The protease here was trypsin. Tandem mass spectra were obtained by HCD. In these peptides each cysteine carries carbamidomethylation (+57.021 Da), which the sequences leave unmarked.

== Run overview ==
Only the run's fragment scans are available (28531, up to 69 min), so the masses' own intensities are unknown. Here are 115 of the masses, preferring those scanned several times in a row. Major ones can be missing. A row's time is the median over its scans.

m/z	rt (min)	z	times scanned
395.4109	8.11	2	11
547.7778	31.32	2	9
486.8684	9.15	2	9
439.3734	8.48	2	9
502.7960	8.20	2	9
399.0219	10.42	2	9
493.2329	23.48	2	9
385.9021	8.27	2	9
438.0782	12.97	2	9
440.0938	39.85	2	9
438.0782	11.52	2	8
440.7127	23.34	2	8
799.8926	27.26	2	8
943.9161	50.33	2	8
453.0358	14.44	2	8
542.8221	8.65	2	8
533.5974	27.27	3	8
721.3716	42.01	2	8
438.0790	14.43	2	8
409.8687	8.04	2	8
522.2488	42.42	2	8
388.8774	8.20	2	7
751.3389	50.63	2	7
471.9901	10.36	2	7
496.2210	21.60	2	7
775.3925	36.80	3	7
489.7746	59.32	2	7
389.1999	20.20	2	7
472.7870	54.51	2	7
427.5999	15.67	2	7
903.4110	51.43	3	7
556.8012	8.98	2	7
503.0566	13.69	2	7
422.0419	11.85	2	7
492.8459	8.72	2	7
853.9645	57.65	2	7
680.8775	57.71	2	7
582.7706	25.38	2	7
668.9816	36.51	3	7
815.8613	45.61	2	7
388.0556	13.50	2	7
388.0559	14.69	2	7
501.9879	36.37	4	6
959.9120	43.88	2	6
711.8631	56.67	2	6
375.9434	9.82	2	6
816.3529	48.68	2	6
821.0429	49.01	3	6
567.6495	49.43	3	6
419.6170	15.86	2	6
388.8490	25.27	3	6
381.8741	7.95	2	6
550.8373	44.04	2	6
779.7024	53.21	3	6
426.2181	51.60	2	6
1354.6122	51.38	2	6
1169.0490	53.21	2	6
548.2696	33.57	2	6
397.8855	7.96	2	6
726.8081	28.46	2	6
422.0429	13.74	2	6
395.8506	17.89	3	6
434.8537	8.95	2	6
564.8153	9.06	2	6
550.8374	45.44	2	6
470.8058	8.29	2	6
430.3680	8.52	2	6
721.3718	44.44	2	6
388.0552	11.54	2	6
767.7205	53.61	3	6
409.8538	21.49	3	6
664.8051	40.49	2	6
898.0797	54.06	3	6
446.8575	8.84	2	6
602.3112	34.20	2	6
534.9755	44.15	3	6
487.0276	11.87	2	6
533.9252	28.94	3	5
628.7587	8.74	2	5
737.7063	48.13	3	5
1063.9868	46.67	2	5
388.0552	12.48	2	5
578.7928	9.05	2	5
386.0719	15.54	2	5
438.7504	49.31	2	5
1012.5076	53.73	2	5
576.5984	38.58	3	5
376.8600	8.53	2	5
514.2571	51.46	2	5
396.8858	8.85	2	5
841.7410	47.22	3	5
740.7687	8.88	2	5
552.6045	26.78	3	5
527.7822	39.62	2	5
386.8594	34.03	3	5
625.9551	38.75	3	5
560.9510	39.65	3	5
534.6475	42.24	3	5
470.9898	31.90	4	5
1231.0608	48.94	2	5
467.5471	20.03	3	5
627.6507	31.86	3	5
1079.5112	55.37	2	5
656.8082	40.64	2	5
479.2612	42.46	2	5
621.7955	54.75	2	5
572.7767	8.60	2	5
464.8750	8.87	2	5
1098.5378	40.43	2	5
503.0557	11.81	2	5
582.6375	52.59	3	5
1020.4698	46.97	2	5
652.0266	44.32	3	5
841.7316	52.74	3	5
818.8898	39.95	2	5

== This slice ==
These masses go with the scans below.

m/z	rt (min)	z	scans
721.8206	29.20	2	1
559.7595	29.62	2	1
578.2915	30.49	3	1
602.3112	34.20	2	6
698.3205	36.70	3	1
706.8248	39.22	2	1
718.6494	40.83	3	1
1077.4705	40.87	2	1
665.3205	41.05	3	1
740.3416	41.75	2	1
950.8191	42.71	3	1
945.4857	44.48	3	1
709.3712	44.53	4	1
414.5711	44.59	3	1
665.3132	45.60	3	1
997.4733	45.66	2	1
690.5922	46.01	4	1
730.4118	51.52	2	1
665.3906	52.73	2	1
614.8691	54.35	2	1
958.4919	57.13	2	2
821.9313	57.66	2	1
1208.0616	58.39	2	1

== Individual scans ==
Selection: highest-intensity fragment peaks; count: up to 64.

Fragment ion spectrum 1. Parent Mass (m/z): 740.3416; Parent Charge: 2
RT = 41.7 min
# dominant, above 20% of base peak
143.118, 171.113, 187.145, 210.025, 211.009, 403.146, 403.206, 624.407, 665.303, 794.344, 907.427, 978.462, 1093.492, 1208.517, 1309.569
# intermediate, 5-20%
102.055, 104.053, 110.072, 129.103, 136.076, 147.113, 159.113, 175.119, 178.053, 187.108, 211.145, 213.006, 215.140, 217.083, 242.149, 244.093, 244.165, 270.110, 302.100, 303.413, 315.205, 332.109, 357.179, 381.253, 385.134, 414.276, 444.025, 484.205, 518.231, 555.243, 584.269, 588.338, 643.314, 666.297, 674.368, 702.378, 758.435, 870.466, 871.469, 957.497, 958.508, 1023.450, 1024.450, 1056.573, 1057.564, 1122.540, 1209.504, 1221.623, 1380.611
Candidate sequences:
* VATDDALEFDNNR (0.99)
Labelled peaks:
102.055 imm(E)
143.118 a2+
171.113 b2+
175.119 y1+
217.083 int. TD
244.165 a3+
302.100 int. DDA
332.109 int. TDD
403.146 int. ATDD
403.206 y3+
484.205 b5-H2O+
518.231 y4+
555.243 b6-H2O+
665.303 y5+
794.344 y6+
907.427 y7+
978.462 y8+
1093.492 y9+
1208.517 y10+
1309.569 y11+
1380.611 y12+

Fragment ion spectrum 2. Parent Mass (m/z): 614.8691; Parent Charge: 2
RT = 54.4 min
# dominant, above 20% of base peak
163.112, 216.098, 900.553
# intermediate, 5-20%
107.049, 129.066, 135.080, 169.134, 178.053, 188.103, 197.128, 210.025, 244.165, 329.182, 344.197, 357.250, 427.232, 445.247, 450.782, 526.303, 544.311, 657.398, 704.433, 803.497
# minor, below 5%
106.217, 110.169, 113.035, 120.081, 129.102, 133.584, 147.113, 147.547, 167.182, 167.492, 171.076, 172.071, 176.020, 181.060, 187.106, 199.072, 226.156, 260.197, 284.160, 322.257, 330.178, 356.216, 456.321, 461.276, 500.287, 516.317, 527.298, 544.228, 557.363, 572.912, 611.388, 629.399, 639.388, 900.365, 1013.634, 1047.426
Candidate sequences:
* TNIPVFTVLPK (0.99)
Labelled peaks:
120.081 imm(F)
129.102 y1-H2O+
147.113 y1+
169.134 int. PV-CO
188.103 a2+
197.128 int. PV
199.072 b2-NH3+
216.098 b2+
226.156 y2-H2O+
244.165 y2+
329.182 b3+
344.197 int. PVF
357.250 y3+
445.247 int. PVFT
450.782 y8++
456.321 y4+
461.276 int. FTVL
544.311 int. PVFTV
557.363 y5+
657.398 int. PVFTVL
704.433 y6+
803.497 y7+
900.553 y8+
1013.634 y9+

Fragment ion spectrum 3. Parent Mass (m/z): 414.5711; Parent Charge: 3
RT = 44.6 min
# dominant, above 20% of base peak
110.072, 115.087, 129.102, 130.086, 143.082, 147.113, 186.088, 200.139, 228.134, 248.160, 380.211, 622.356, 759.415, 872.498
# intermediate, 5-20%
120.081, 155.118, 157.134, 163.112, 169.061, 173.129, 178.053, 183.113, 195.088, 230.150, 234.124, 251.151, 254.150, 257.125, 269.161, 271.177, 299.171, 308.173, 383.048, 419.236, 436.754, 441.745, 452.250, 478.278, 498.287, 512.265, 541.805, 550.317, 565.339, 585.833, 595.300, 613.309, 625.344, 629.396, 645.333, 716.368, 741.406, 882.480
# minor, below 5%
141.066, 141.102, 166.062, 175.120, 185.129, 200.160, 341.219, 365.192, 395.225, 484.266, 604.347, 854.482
Candidate sequences:
* AANILHGLGFTK (0.99)
Labelled peaks:
110.072 imm(H)
115.087 a2+
120.081 imm(F)
129.102 y1-H2O+
130.086 y1-NH3+
143.082 b2+
147.113 y1+
186.088 int. AN
195.088 int. HG
200.139 int. NI-CO
228.134 int. NI
230.150 y2-H2O+
248.160 y2+
251.151 int. LH
257.125 b3+
299.171 int. ANI
308.173 int. LHG
341.219 int. NIL
365.192 int. HGLG
380.211 y7++
395.225 y3+
436.754 y8++
452.250 y4+
478.278 int. NILH
541.805 y10-NH3++
550.317 y10++
565.339 y5+
585.833 y11++
604.347 y6-H2O+
622.356 y6+
741.406 y7-H2O+
759.415 y7+
854.482 y8-H2O+
872.498 y8+

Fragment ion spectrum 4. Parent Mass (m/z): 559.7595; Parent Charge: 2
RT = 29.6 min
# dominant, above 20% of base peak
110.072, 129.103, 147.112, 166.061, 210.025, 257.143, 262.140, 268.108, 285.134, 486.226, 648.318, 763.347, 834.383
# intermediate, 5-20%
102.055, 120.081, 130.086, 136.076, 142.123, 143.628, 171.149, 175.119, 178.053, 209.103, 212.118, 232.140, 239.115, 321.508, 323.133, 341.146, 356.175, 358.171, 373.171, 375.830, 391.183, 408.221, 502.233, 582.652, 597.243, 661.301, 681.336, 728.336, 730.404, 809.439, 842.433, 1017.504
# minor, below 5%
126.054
Candidate sequences:
* FHADSGLEDK (0.99)
Labelled peaks:
102.055 imm(E)
110.072 imm(H)
120.081 imm(F)
129.103 y1-H2O+
130.086 y1-NH3+
147.112 y1+
209.103 int. HA
257.143 a2+
262.140 y2+
285.134 b2+
356.175 b3+
373.171 y3-H2O+
391.183 y3+
486.226 y9++
597.243 b6-H2O+
648.318 y6+
728.336 b7+
763.347 y7+
834.383 y8+

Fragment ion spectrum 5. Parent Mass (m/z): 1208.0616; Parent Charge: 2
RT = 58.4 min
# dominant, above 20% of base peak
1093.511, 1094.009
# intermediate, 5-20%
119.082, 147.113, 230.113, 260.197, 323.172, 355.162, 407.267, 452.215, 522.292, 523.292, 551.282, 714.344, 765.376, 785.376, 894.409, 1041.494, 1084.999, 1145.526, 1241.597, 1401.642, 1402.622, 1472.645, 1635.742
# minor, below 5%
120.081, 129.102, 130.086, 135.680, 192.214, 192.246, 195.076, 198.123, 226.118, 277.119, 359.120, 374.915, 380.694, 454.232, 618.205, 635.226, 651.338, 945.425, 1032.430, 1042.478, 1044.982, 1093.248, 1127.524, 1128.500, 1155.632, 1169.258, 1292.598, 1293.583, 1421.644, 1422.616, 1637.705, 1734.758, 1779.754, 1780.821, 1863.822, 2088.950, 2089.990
Candidate sequences:
* TQPPQEVYACSIFENEDFLK (0.99)
Labelled peaks:
120.081 imm(F)
129.102 y1-H2O+
130.086 y1-NH3+
147.113 y1+
198.123 int. QP-CO
226.118 int. QP
230.113 b2+
260.197 y2+
277.119 int. FE
323.172 int. QPP
355.162 int. PQE
359.120 int. NED
407.267 y3+
452.215 int. PPQE
454.232 int. PQEV
522.292 y4+
551.282 int. PPQEV
651.338 y5+
714.344 int. PPQEVY
765.376 y6+
894.409 y7+
1041.494 y8+
1044.982 y17++
1084.999 y18-NH3++
1093.511 y18++
1094.009 y18++ 13C
1241.597 y10+
1401.642 y11+
1472.645 y12+
1635.742 y13+
1863.822 y15+
2088.950 y17+

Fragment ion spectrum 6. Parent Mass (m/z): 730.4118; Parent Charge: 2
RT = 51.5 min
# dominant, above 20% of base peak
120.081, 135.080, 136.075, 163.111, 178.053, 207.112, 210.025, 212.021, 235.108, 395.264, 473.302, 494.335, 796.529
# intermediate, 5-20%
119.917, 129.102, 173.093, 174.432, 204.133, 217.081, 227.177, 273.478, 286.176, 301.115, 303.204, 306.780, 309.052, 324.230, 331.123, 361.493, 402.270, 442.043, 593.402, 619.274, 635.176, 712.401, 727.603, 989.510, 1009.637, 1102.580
Candidate sequences:
* YASENVPLIAVVGK (0.99)
Labelled peaks:
129.102 y1-H2O+
136.075 imm(Y)
204.133 y2+
207.112 a2+
235.108 b2+
286.176 y3-NH3+
303.204 y3+
324.230 int. PLI
331.123 int. SEN
395.264 int. PLIA
402.270 y4+
473.302 y5+
494.335 int. PLIAV
593.402 int. PLIAVV
796.529 y8+
1009.637 y10+

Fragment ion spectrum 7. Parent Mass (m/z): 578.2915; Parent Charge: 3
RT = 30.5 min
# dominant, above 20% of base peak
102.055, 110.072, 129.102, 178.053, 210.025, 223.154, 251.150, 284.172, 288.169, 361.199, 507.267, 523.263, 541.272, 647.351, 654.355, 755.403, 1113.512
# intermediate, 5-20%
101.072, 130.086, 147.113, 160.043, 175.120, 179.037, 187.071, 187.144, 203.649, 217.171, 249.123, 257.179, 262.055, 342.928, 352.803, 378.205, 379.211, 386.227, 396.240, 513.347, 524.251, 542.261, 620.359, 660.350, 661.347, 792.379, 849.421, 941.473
Candidate sequences:
* HLQQIGDGETIEQHK (0.99)
Labelled peaks:
101.072 imm(Q)
102.055 imm(E)
110.072 imm(H)
129.102 y1-H2O+
130.086 y1-NH3+
147.113 y1+
187.071 int. GE
223.154 a2+
251.150 b2+
284.172 y2+
361.199 b3-H2O+
378.205 y6++
379.211 b3+
507.267 b4+
523.263 y4-H2O+
524.251 y4-NH3+
541.272 y4+
654.355 y5+
660.350 b6-NH3+
755.403 y6+
849.421 b8+
941.473 y8+
1113.512 y10+

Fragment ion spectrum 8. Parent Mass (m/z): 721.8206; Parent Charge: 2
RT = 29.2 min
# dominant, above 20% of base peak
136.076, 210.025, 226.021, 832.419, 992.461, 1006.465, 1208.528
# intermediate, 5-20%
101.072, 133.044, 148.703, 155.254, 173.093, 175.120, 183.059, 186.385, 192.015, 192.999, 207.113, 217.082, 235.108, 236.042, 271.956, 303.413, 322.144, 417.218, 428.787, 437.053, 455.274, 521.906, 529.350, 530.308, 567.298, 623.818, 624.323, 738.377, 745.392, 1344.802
Candidate sequences:
* YASECSSQLQNR (0.99)
Labelled peaks:
101.072 imm(Q)
133.044 imm(C(cam))
136.076 imm(Y)
175.120 y1+
207.113 a2+
235.108 b2+
322.144 b3+
417.218 y3+
530.308 y4+
745.392 y6+
832.419 y7+
992.461 y8+
1208.528 y10+

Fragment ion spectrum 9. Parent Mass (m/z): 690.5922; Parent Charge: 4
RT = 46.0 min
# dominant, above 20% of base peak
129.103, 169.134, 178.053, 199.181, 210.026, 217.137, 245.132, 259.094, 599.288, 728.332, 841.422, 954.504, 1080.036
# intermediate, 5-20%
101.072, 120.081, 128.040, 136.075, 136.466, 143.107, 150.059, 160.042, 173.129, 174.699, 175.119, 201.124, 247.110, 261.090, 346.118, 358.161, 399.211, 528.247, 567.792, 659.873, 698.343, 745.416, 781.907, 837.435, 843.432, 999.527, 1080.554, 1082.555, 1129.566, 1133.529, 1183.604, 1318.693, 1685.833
Candidate sequences:
* LMEEVCGGAKPYLQTQLLEAEHSR (0.90)
Labelled peaks:
101.072 imm(Q)
136.075 imm(Y)
175.119 y1+
217.137 a2+
245.132 b2+
346.118 int. CGGA
358.161 int. EEV
399.211 y3+
528.247 y4+
599.288 y5+
728.332 y6+
841.422 y7+
954.504 y8+
999.527 y18++
1082.555 y9+
1183.604 y10+

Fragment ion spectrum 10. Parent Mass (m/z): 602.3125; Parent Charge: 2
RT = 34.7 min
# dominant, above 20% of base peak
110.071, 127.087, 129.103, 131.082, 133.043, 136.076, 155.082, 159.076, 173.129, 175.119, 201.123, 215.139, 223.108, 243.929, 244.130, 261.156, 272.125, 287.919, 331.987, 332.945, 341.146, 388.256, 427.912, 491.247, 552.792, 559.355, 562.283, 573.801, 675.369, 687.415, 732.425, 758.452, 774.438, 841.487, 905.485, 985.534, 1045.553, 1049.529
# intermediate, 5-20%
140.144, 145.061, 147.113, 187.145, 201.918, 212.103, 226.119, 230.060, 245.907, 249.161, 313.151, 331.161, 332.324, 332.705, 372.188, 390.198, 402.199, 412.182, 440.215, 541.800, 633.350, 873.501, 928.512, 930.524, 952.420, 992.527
Candidate sequences:
* ASN(+0.98)GVVIATENK (0.99)
Labelled peaks:
129.103 y1-H2O+
131.082 a2+
147.113 y1+
159.076 b2+
244.130 y2-NH3+
261.156 y2+
272.125 int. N(+0.98)GV
372.188 y3-H2O+
390.198 y3+
412.182 b5-H2O+
491.247 y4+
562.283 y5+
675.369 y6+
774.438 y7+
873.501 y8+
930.524 y9+
1045.553 y10+

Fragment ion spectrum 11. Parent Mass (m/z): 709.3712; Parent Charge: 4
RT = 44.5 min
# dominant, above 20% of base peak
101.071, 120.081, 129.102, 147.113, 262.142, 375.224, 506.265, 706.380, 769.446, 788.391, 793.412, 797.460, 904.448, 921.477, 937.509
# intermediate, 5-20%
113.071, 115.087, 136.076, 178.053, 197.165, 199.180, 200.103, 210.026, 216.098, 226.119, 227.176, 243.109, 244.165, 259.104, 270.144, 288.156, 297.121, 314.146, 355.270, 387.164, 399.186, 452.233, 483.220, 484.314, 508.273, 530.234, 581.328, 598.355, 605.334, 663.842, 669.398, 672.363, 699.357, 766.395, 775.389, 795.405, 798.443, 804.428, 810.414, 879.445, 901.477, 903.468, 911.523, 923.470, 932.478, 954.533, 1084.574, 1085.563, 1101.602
Candidate sequences:
* KILENAQR(+0.98)FNQAQSGNIQSTVMLDK (0.90)
Labelled peaks:
101.071 imm(Q)
120.081 imm(F)
129.102 y1-H2O+
147.113 y1+
199.180 int. IL-CO
200.103 int. AQ
216.098 int. QS
227.176 int. IL
243.109 int. NQ
259.104 int. SGN
262.142 y2+
270.144 int. STV-H2O
288.156 int. STV
314.146 int. NAQ
355.270 b3+
375.224 y3+
387.164 int. QSGN
452.233 y8-H2O++
484.314 b4+
506.265 y4+
581.328 b5-NH3+
598.355 b5+
605.334 y5+
663.842 b11-NH3++
669.398 b6+
672.363 b11++
699.357 b12-NH3++
706.380 y6+
775.389 y7-H2O+
793.412 y7+
797.460 b7+
810.414 y15++
903.468 y8-H2O+
904.448 y8-NH3+
921.477 y8+
937.509 b8-NH3+
954.533 b8+
1084.574 b9-NH3+
1101.602 b9+

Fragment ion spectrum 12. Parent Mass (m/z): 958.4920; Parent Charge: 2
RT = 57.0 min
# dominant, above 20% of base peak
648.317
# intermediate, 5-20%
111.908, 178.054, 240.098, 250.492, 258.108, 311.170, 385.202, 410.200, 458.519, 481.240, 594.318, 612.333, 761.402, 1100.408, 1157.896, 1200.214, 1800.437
Candidate sequences:
* EQVAALINCGVIPPFCK (0.90)
Labelled peaks:
240.098 b2-H2O+
258.108 b2+
410.200 b4-H2O+
481.240 b5-H2O+
594.318 b6-H2O+
612.333 b6+
648.317 y5+
761.402 y6+

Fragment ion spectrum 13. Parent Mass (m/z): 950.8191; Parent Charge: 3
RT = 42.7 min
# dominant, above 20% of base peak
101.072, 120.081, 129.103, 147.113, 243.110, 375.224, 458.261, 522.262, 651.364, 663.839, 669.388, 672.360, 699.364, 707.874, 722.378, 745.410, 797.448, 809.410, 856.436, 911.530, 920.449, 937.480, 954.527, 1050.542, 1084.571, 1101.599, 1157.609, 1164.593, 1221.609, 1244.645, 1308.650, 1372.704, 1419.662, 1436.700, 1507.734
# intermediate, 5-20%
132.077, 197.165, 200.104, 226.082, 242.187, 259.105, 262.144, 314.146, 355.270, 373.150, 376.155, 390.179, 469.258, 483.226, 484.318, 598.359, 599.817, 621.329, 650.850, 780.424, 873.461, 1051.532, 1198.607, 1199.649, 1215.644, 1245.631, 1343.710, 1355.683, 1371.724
Relative to scan 11, the neutral mass is about 15.98 Da heavier. The peaks in common include that scan's b6+, b7+, b8+, b9+, b11++, y1+, y2+ and y3+. Moved by the same mass: that scan's y7+ to 809.410.
Candidate sequences:
* KILENAQR(+0.98)FNQAQSGNIQSTVM(+15.99)LDK (0.90)
Labelled peaks:
101.072 imm(Q)
120.081 imm(F)
129.103 y1-H2O+
147.113 y1+
200.104 int. AQ
242.187 b2+
243.110 int. NQ
259.105 int. SGN
262.144 y2+
314.146 int. NAQ
355.270 b3+
375.224 y3+
376.155 int. M(+15.99)LD
390.179 int. FNQ
458.261 y4-CH4SO+
469.258 b8-NH3++
484.318 b4+
522.262 y4+
598.359 b5+
599.817 b10-NH3++
621.329 y5+
663.839 b11-NH3++
669.388 b6+
672.360 b11++
699.364 b12-NH3++
707.874 b12++
722.378 y6+
745.410 y7-CH4SO+
780.424 b7-NH3+
797.448 b7+
809.410 y7+
920.449 y8-NH3+
937.480 y8+
954.527 b8+
1050.542 y9+
1084.571 b9-NH3+
1101.599 b9+
1157.609 y11-CH4SO+
1164.593 y10+
1198.607 b10-NH3+
1215.644 b10+
1221.609 y11+
1244.645 y12-CH4SO+
1308.650 y12+
1343.710 b11+
1372.704 y13-CH4SO+
1419.662 y13-NH3+
1436.700 y13+
1507.734 y14+

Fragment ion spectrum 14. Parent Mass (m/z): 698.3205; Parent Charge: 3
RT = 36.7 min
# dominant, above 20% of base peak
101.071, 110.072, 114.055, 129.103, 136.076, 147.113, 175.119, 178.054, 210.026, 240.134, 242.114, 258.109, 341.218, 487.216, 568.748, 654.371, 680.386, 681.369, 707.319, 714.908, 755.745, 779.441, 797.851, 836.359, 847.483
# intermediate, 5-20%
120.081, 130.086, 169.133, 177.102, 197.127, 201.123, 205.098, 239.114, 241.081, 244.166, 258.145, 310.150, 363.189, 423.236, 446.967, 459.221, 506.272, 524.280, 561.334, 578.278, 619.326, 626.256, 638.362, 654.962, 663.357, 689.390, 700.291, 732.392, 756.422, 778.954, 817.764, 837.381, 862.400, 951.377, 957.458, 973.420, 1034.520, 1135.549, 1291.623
Candidate sequences:
* (+42.01)-AQEKPVFDYHEESQSEK (0.99)
Labelled peaks:
101.071 imm(Q)
110.072 imm(H)
114.055 b1+
120.081 imm(F)
129.103 y1-H2O+
130.086 y1-NH3+
136.076 imm(Y)
147.113 y1+
242.114 b2+
258.145 y2-H2O+
363.189 y3+
459.221 int. PVFD
487.216 y8++
568.748 y9++
578.278 y5+
626.256 y10++
707.319 y6+
797.851 y13++
836.359 y7+
957.458 b8+
973.420 y8+

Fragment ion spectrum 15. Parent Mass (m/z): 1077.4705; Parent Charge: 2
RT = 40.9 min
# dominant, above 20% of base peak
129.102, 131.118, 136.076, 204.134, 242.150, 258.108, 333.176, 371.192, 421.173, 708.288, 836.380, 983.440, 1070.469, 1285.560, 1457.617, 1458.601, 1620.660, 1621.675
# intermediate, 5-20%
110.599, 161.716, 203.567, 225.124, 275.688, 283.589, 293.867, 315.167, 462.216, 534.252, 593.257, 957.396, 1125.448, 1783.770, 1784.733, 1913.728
Candidate sequences:
* IQEYYGDSQSFKDMEEGK (0.99)
Labelled peaks:
129.102 y1-H2O+
136.076 imm(Y)
204.134 y2+
225.124 b2-NH3+
242.150 b2+
258.108 int. QE
315.167 y3-H2O+
333.176 y3+
371.192 b3+
421.173 int. QEY
462.216 y4+
534.252 b4+
593.257 y5+
708.288 y6+
836.380 y7+
983.440 y8+
1070.469 y9+
1285.560 y11+
1457.617 y13+
1620.660 y14+
1621.675 y14+ 13C
1783.770 y15+

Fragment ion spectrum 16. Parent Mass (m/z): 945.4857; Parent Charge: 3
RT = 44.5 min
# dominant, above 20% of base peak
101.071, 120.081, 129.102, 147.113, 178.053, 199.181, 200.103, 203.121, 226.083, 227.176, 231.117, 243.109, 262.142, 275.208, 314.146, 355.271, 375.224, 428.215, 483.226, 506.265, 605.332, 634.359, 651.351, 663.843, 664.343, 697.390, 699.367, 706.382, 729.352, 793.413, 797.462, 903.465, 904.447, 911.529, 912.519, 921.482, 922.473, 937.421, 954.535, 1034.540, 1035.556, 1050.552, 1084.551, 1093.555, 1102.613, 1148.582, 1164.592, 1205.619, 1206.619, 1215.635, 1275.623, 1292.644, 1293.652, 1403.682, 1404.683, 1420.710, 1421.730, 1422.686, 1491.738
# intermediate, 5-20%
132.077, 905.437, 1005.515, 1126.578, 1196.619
Same neutral mass as scan 11, at another charge and at about the same time. A modification may sit on another residue here, which would move the fragments between the two sites. Recurring here: that scan's y1+, y2+, y3+, y4+, y5+, y6+, y7+ and y8+.
Candidate sequences:
* KILEN(+0.98)AQRFNQAQSGNIQSTVMLDK (0.55)
* KILENAQ(+0.98)RFNQAQSGNIQSTVMLDK (0.20)
* KILENAQRFN(+0.98)QAQSGNIQSTVMLDK (0.10)
Labelled peaks, assuming the first:
101.071 imm(Q)
120.081 imm(F)
129.102 y1-H2O+
147.113 y1+
199.181 int. IL-CO
200.103 int. AQ
203.121 int. VM-CO
227.176 int. IL
231.117 int. VM
243.109 int. NQ
262.142 y2+
314.146 int. NQA
355.271 b3+
375.224 y3+
506.265 y4+
605.332 y5+
663.843 b11-NH3++
664.343 b11-NH3++ 13C
699.367 b12-NH3++
706.382 y6+
793.413 y7+
903.465 y8-H2O+
904.447 y8-NH3+
921.482 y8+
954.535 b8+
1034.540 y9+
1148.582 y10+
1205.619 y11+
1206.619 y11+ 13C
1215.635 b10+
1275.623 y12-NH3+
1292.644 y12+
1293.652 y12+ 13C
1403.682 y13-NH3+
1404.683 y13-NH3+ 13C
1420.710 y13+
1491.738 y14+

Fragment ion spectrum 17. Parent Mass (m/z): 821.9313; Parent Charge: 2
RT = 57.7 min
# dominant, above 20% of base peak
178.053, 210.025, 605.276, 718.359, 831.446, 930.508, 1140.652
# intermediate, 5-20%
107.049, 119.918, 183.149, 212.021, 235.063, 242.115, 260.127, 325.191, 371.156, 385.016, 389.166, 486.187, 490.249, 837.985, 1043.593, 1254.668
Candidate sequences:
* TGTENPLVLIDEVDK (0.99)
Labelled peaks:
242.115 b3-H2O+
260.127 b3+
371.156 b4-H2O+
389.166 b4+
486.187 b5-NH3+
490.249 y4+
605.276 y5+
718.359 y6+
831.446 y7+
930.508 y8+
1043.593 y9+
1140.652 y10+

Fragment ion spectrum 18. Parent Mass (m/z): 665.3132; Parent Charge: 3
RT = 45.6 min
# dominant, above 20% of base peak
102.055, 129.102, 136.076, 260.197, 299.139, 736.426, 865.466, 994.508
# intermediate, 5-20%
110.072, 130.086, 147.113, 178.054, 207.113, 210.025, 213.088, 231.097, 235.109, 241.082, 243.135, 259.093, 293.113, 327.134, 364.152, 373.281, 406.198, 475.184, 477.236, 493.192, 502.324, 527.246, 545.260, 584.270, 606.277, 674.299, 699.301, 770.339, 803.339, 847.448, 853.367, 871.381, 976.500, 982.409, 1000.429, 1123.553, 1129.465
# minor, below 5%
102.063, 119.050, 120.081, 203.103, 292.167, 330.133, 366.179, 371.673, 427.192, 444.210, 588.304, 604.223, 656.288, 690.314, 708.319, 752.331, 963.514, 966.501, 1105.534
Candidate sequences:
* YYKEDATEEEAYEILK (0.99)
Labelled peaks:
102.055 imm(E)
129.102 y1-H2O+
130.086 y1-NH3+
136.076 imm(Y)
147.113 y1+
203.103 int. TE-CO
207.113 int. AY-CO
213.088 int. TE-H2O
231.097 int. TE
235.109 int. AY
241.082 int. EE-H2O
243.135 int. EI
259.093 int. EE
260.197 y2+
292.167 int. YK
293.113 int. YE
299.139 a2+
327.134 b2+
364.152 int. EAY
373.281 y3+
406.198 int. YEI
427.192 b7-H2O++
444.210 int. KEDA
477.236 int. AYEI
493.192 int. EEAY
502.324 y4+
584.270 b4+
699.301 b5+
736.426 y6+
752.331 b6-H2O+
770.339 b6+
847.448 y7-H2O+
853.367 b7-H2O+
865.466 y7+
871.381 b7+
976.500 y8-H2O+
982.409 b8-H2O+
994.508 y8+
1000.429 b8+
1105.534 y9-H2O+
1123.553 y9+
1129.465 b9+

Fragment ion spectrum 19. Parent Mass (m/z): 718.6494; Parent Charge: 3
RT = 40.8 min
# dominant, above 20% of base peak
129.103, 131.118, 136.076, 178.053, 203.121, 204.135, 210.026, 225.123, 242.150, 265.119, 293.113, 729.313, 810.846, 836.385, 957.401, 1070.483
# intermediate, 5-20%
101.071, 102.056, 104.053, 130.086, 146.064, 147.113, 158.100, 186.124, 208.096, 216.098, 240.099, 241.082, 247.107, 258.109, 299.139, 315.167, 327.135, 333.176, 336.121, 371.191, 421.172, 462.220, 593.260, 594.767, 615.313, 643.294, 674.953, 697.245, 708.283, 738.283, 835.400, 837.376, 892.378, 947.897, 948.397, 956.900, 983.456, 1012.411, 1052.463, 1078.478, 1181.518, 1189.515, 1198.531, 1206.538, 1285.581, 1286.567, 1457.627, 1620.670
Same neutral mass as scan 15, in a different charge state and at about the same time. Recurring here: scan 15's y5+, y6+, y7+, y8+, y9+, y11+, y13+ and y14+.
Candidate sequences:
* IQEYYGDSQSFKDMEEGK (0.99)
Labelled peaks:
101.071 imm(Q)
102.056 imm(E)
104.053 imm(M)
129.103 y1-H2O+
130.086 y1-NH3+
136.076 imm(Y)
147.113 y1+
186.124 y2-H2O+
204.135 y2+
216.098 int. SQ
225.123 b2-NH3+
240.099 int. QE-H2O
242.150 b2+
258.109 int. QE
265.119 int. EY-CO
293.113 int. EY
299.139 int. YY-CO
315.167 y3-H2O+
327.135 int. YY
333.176 y3+
336.121 int. YGD
371.191 b3+
421.172 int. QEY
462.220 y4+
593.260 y5+
643.294 y11++
708.283 y6+
729.313 y13++
810.846 y14++
836.385 y7+
892.378 y15++
947.897 y16-H2O++
948.397 y16-NH3++
956.900 y16++
957.401 y16++ 13C
983.456 y8+
1012.411 y17-NH3++
1052.463 y9-H2O+
1070.483 y9+
1181.518 y10-NH3+
1198.531 y10+
1285.581 y11+
1457.627 y13+
1620.670 y14+
Further peaks fit a co-eluting peptide: MVQNEGYGTFYK (2+), giving y5+ 615.313, y7+ 835.400, y9+ 1078.478, y10+ 1206.538

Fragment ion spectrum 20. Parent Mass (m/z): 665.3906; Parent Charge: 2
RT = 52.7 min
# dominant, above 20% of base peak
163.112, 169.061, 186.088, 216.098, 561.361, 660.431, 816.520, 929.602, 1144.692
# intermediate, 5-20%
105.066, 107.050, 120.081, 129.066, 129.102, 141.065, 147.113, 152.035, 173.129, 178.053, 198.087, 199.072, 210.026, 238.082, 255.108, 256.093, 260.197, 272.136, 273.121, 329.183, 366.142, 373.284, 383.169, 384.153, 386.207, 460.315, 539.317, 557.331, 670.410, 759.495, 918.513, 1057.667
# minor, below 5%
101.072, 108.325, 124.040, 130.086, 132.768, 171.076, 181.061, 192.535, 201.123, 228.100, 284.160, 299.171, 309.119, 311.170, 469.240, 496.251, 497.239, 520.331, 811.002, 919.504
Candidate sequences:
* GQSQLGVVTSLLK (0.99)
Labelled peaks:
101.072 imm(Q)
129.102 y1-H2O+
130.086 y1-NH3+
147.113 y1+
169.061 b2-NH3+
173.129 int. VT-CO
186.088 b2+
198.087 int. QS-H2O
201.123 int. VT
216.098 int. QS
255.108 b3-H2O+
256.093 b3-NH3+
260.197 y2+
273.121 b3+
299.171 int. QLG
311.170 int. SQL-H2O
329.183 int. SQL
373.284 y3+
383.169 b4-H2O+
384.153 b4-NH3+
386.207 int. SQLG
460.315 y4+
496.251 b5-H2O+
497.239 b5-NH3+
520.331 y10-H2O++
561.361 y5+
660.431 y6+
759.495 y7+
816.520 y8+
929.602 y9+
1057.667 y10+
1144.692 y11+

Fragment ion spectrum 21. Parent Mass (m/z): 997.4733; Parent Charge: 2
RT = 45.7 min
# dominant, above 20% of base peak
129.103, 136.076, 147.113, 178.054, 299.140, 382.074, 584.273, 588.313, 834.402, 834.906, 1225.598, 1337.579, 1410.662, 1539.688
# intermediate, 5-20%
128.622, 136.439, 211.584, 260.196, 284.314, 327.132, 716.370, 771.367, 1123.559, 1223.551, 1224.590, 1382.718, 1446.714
Same neutral mass as scan 18, in a different charge state and at about the same time. The peaks in common include that scan's b2+, b4+, y1+, y2+ and y9+.
Candidate sequences:
* YYKEDATEEEAYEILK (0.90)
Labelled peaks:
129.103 y1-H2O+
136.076 imm(Y)
147.113 y1+
260.196 y2+
299.140 a2+
327.132 b2+
584.273 b4+
834.402 y14++
834.906 y14++ 13C
1123.559 y9+
1224.590 y10+
1225.598 y10+ 13C
1410.662 y12+
1539.688 y13+

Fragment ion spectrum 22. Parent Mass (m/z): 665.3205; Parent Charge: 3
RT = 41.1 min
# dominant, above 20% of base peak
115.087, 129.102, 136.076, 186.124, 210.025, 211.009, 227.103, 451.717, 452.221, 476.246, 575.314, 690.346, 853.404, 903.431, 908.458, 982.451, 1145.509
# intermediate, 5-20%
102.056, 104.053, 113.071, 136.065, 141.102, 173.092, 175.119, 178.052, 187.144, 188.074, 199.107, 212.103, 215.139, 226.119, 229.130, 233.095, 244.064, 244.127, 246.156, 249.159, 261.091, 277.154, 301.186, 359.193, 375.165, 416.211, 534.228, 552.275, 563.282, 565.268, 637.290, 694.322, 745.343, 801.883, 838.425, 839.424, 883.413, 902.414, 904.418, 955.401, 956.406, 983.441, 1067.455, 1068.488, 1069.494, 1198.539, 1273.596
Candidate sequences:
* ARYLTDKYEYDVTEAR selected as M+1 (0.90)
Labelled peaks:
102.056 imm(E)
136.076 imm(Y)
175.119 y1+
229.130 y2-NH3+
246.156 y2+
476.246 y4+
575.314 y5+
690.346 y6+
745.343 y12++
801.883 y13++
853.404 y7+
883.413 y14++
982.451 y8+
1145.509 y9+
1273.596 y10+

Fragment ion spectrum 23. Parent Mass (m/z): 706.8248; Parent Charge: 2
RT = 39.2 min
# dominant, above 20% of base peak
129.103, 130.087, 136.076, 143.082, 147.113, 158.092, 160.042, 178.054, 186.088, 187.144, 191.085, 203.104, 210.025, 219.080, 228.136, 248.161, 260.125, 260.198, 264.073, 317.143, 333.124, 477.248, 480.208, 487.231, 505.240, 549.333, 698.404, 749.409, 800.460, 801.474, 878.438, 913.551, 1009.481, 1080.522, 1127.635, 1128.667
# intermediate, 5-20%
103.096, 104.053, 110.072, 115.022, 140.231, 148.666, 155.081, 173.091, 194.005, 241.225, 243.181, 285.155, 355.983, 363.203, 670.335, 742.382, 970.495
Candidate sequences:
* SMNAMEEATTVTK (0.99)
Labelled peaks:
104.053 imm(M)
129.103 y1-H2O+
130.087 y1-NH3+
147.113 y1+
191.085 a2+
219.080 b2+
248.161 y2+
333.124 b3+
505.240 y9++
549.333 y5+
749.409 y7+
878.438 y8+
1009.481 y9+
1080.522 y10+

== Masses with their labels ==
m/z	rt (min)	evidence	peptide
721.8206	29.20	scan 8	YASECSSQLQNR
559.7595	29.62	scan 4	FHADSGLEDK
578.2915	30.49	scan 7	HLQQIGDGETIEQHK
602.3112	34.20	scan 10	ASN(+0.98)GVVIATENK
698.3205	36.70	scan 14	(+42.01)-AQEKPVFDYHEESQSEK
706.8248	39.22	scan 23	SMNAMEEATTVTK
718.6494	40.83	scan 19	IQEYYGDSQSFKDMEEGK
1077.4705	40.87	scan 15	IQEYYGDSQSFKDMEEGK
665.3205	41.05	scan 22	ARYLTDKYEYDVTEAR selected as M+1
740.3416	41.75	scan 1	VATDDALEFDNNR
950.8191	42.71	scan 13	KILENAQR(+0.98)FNQAQSGNIQSTVM(+15.99)LDK
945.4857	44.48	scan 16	KILEN(+0.98)AQRFNQAQSGNIQSTVMLDK (uncertain)
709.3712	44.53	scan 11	KILENAQR(+0.98)FNQAQSGNIQSTVMLDK
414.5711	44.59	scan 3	AANILHGLGFTK
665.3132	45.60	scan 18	YYKEDATEEEAYEILK
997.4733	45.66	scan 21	YYKEDATEEEAYEILK
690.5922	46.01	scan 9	LMEEVCGGAKPYLQTQLLEAEHSR
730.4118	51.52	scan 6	YASENVPLIAVVGK
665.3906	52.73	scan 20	GQSQLGVVTSLLK
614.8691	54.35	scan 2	TNIPVFTVLPK
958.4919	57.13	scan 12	EQVAALINCGVIPPFCK
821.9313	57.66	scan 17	TGTENPLVLIDEVDK
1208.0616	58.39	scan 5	TQPPQEVYACSIFENEDFLK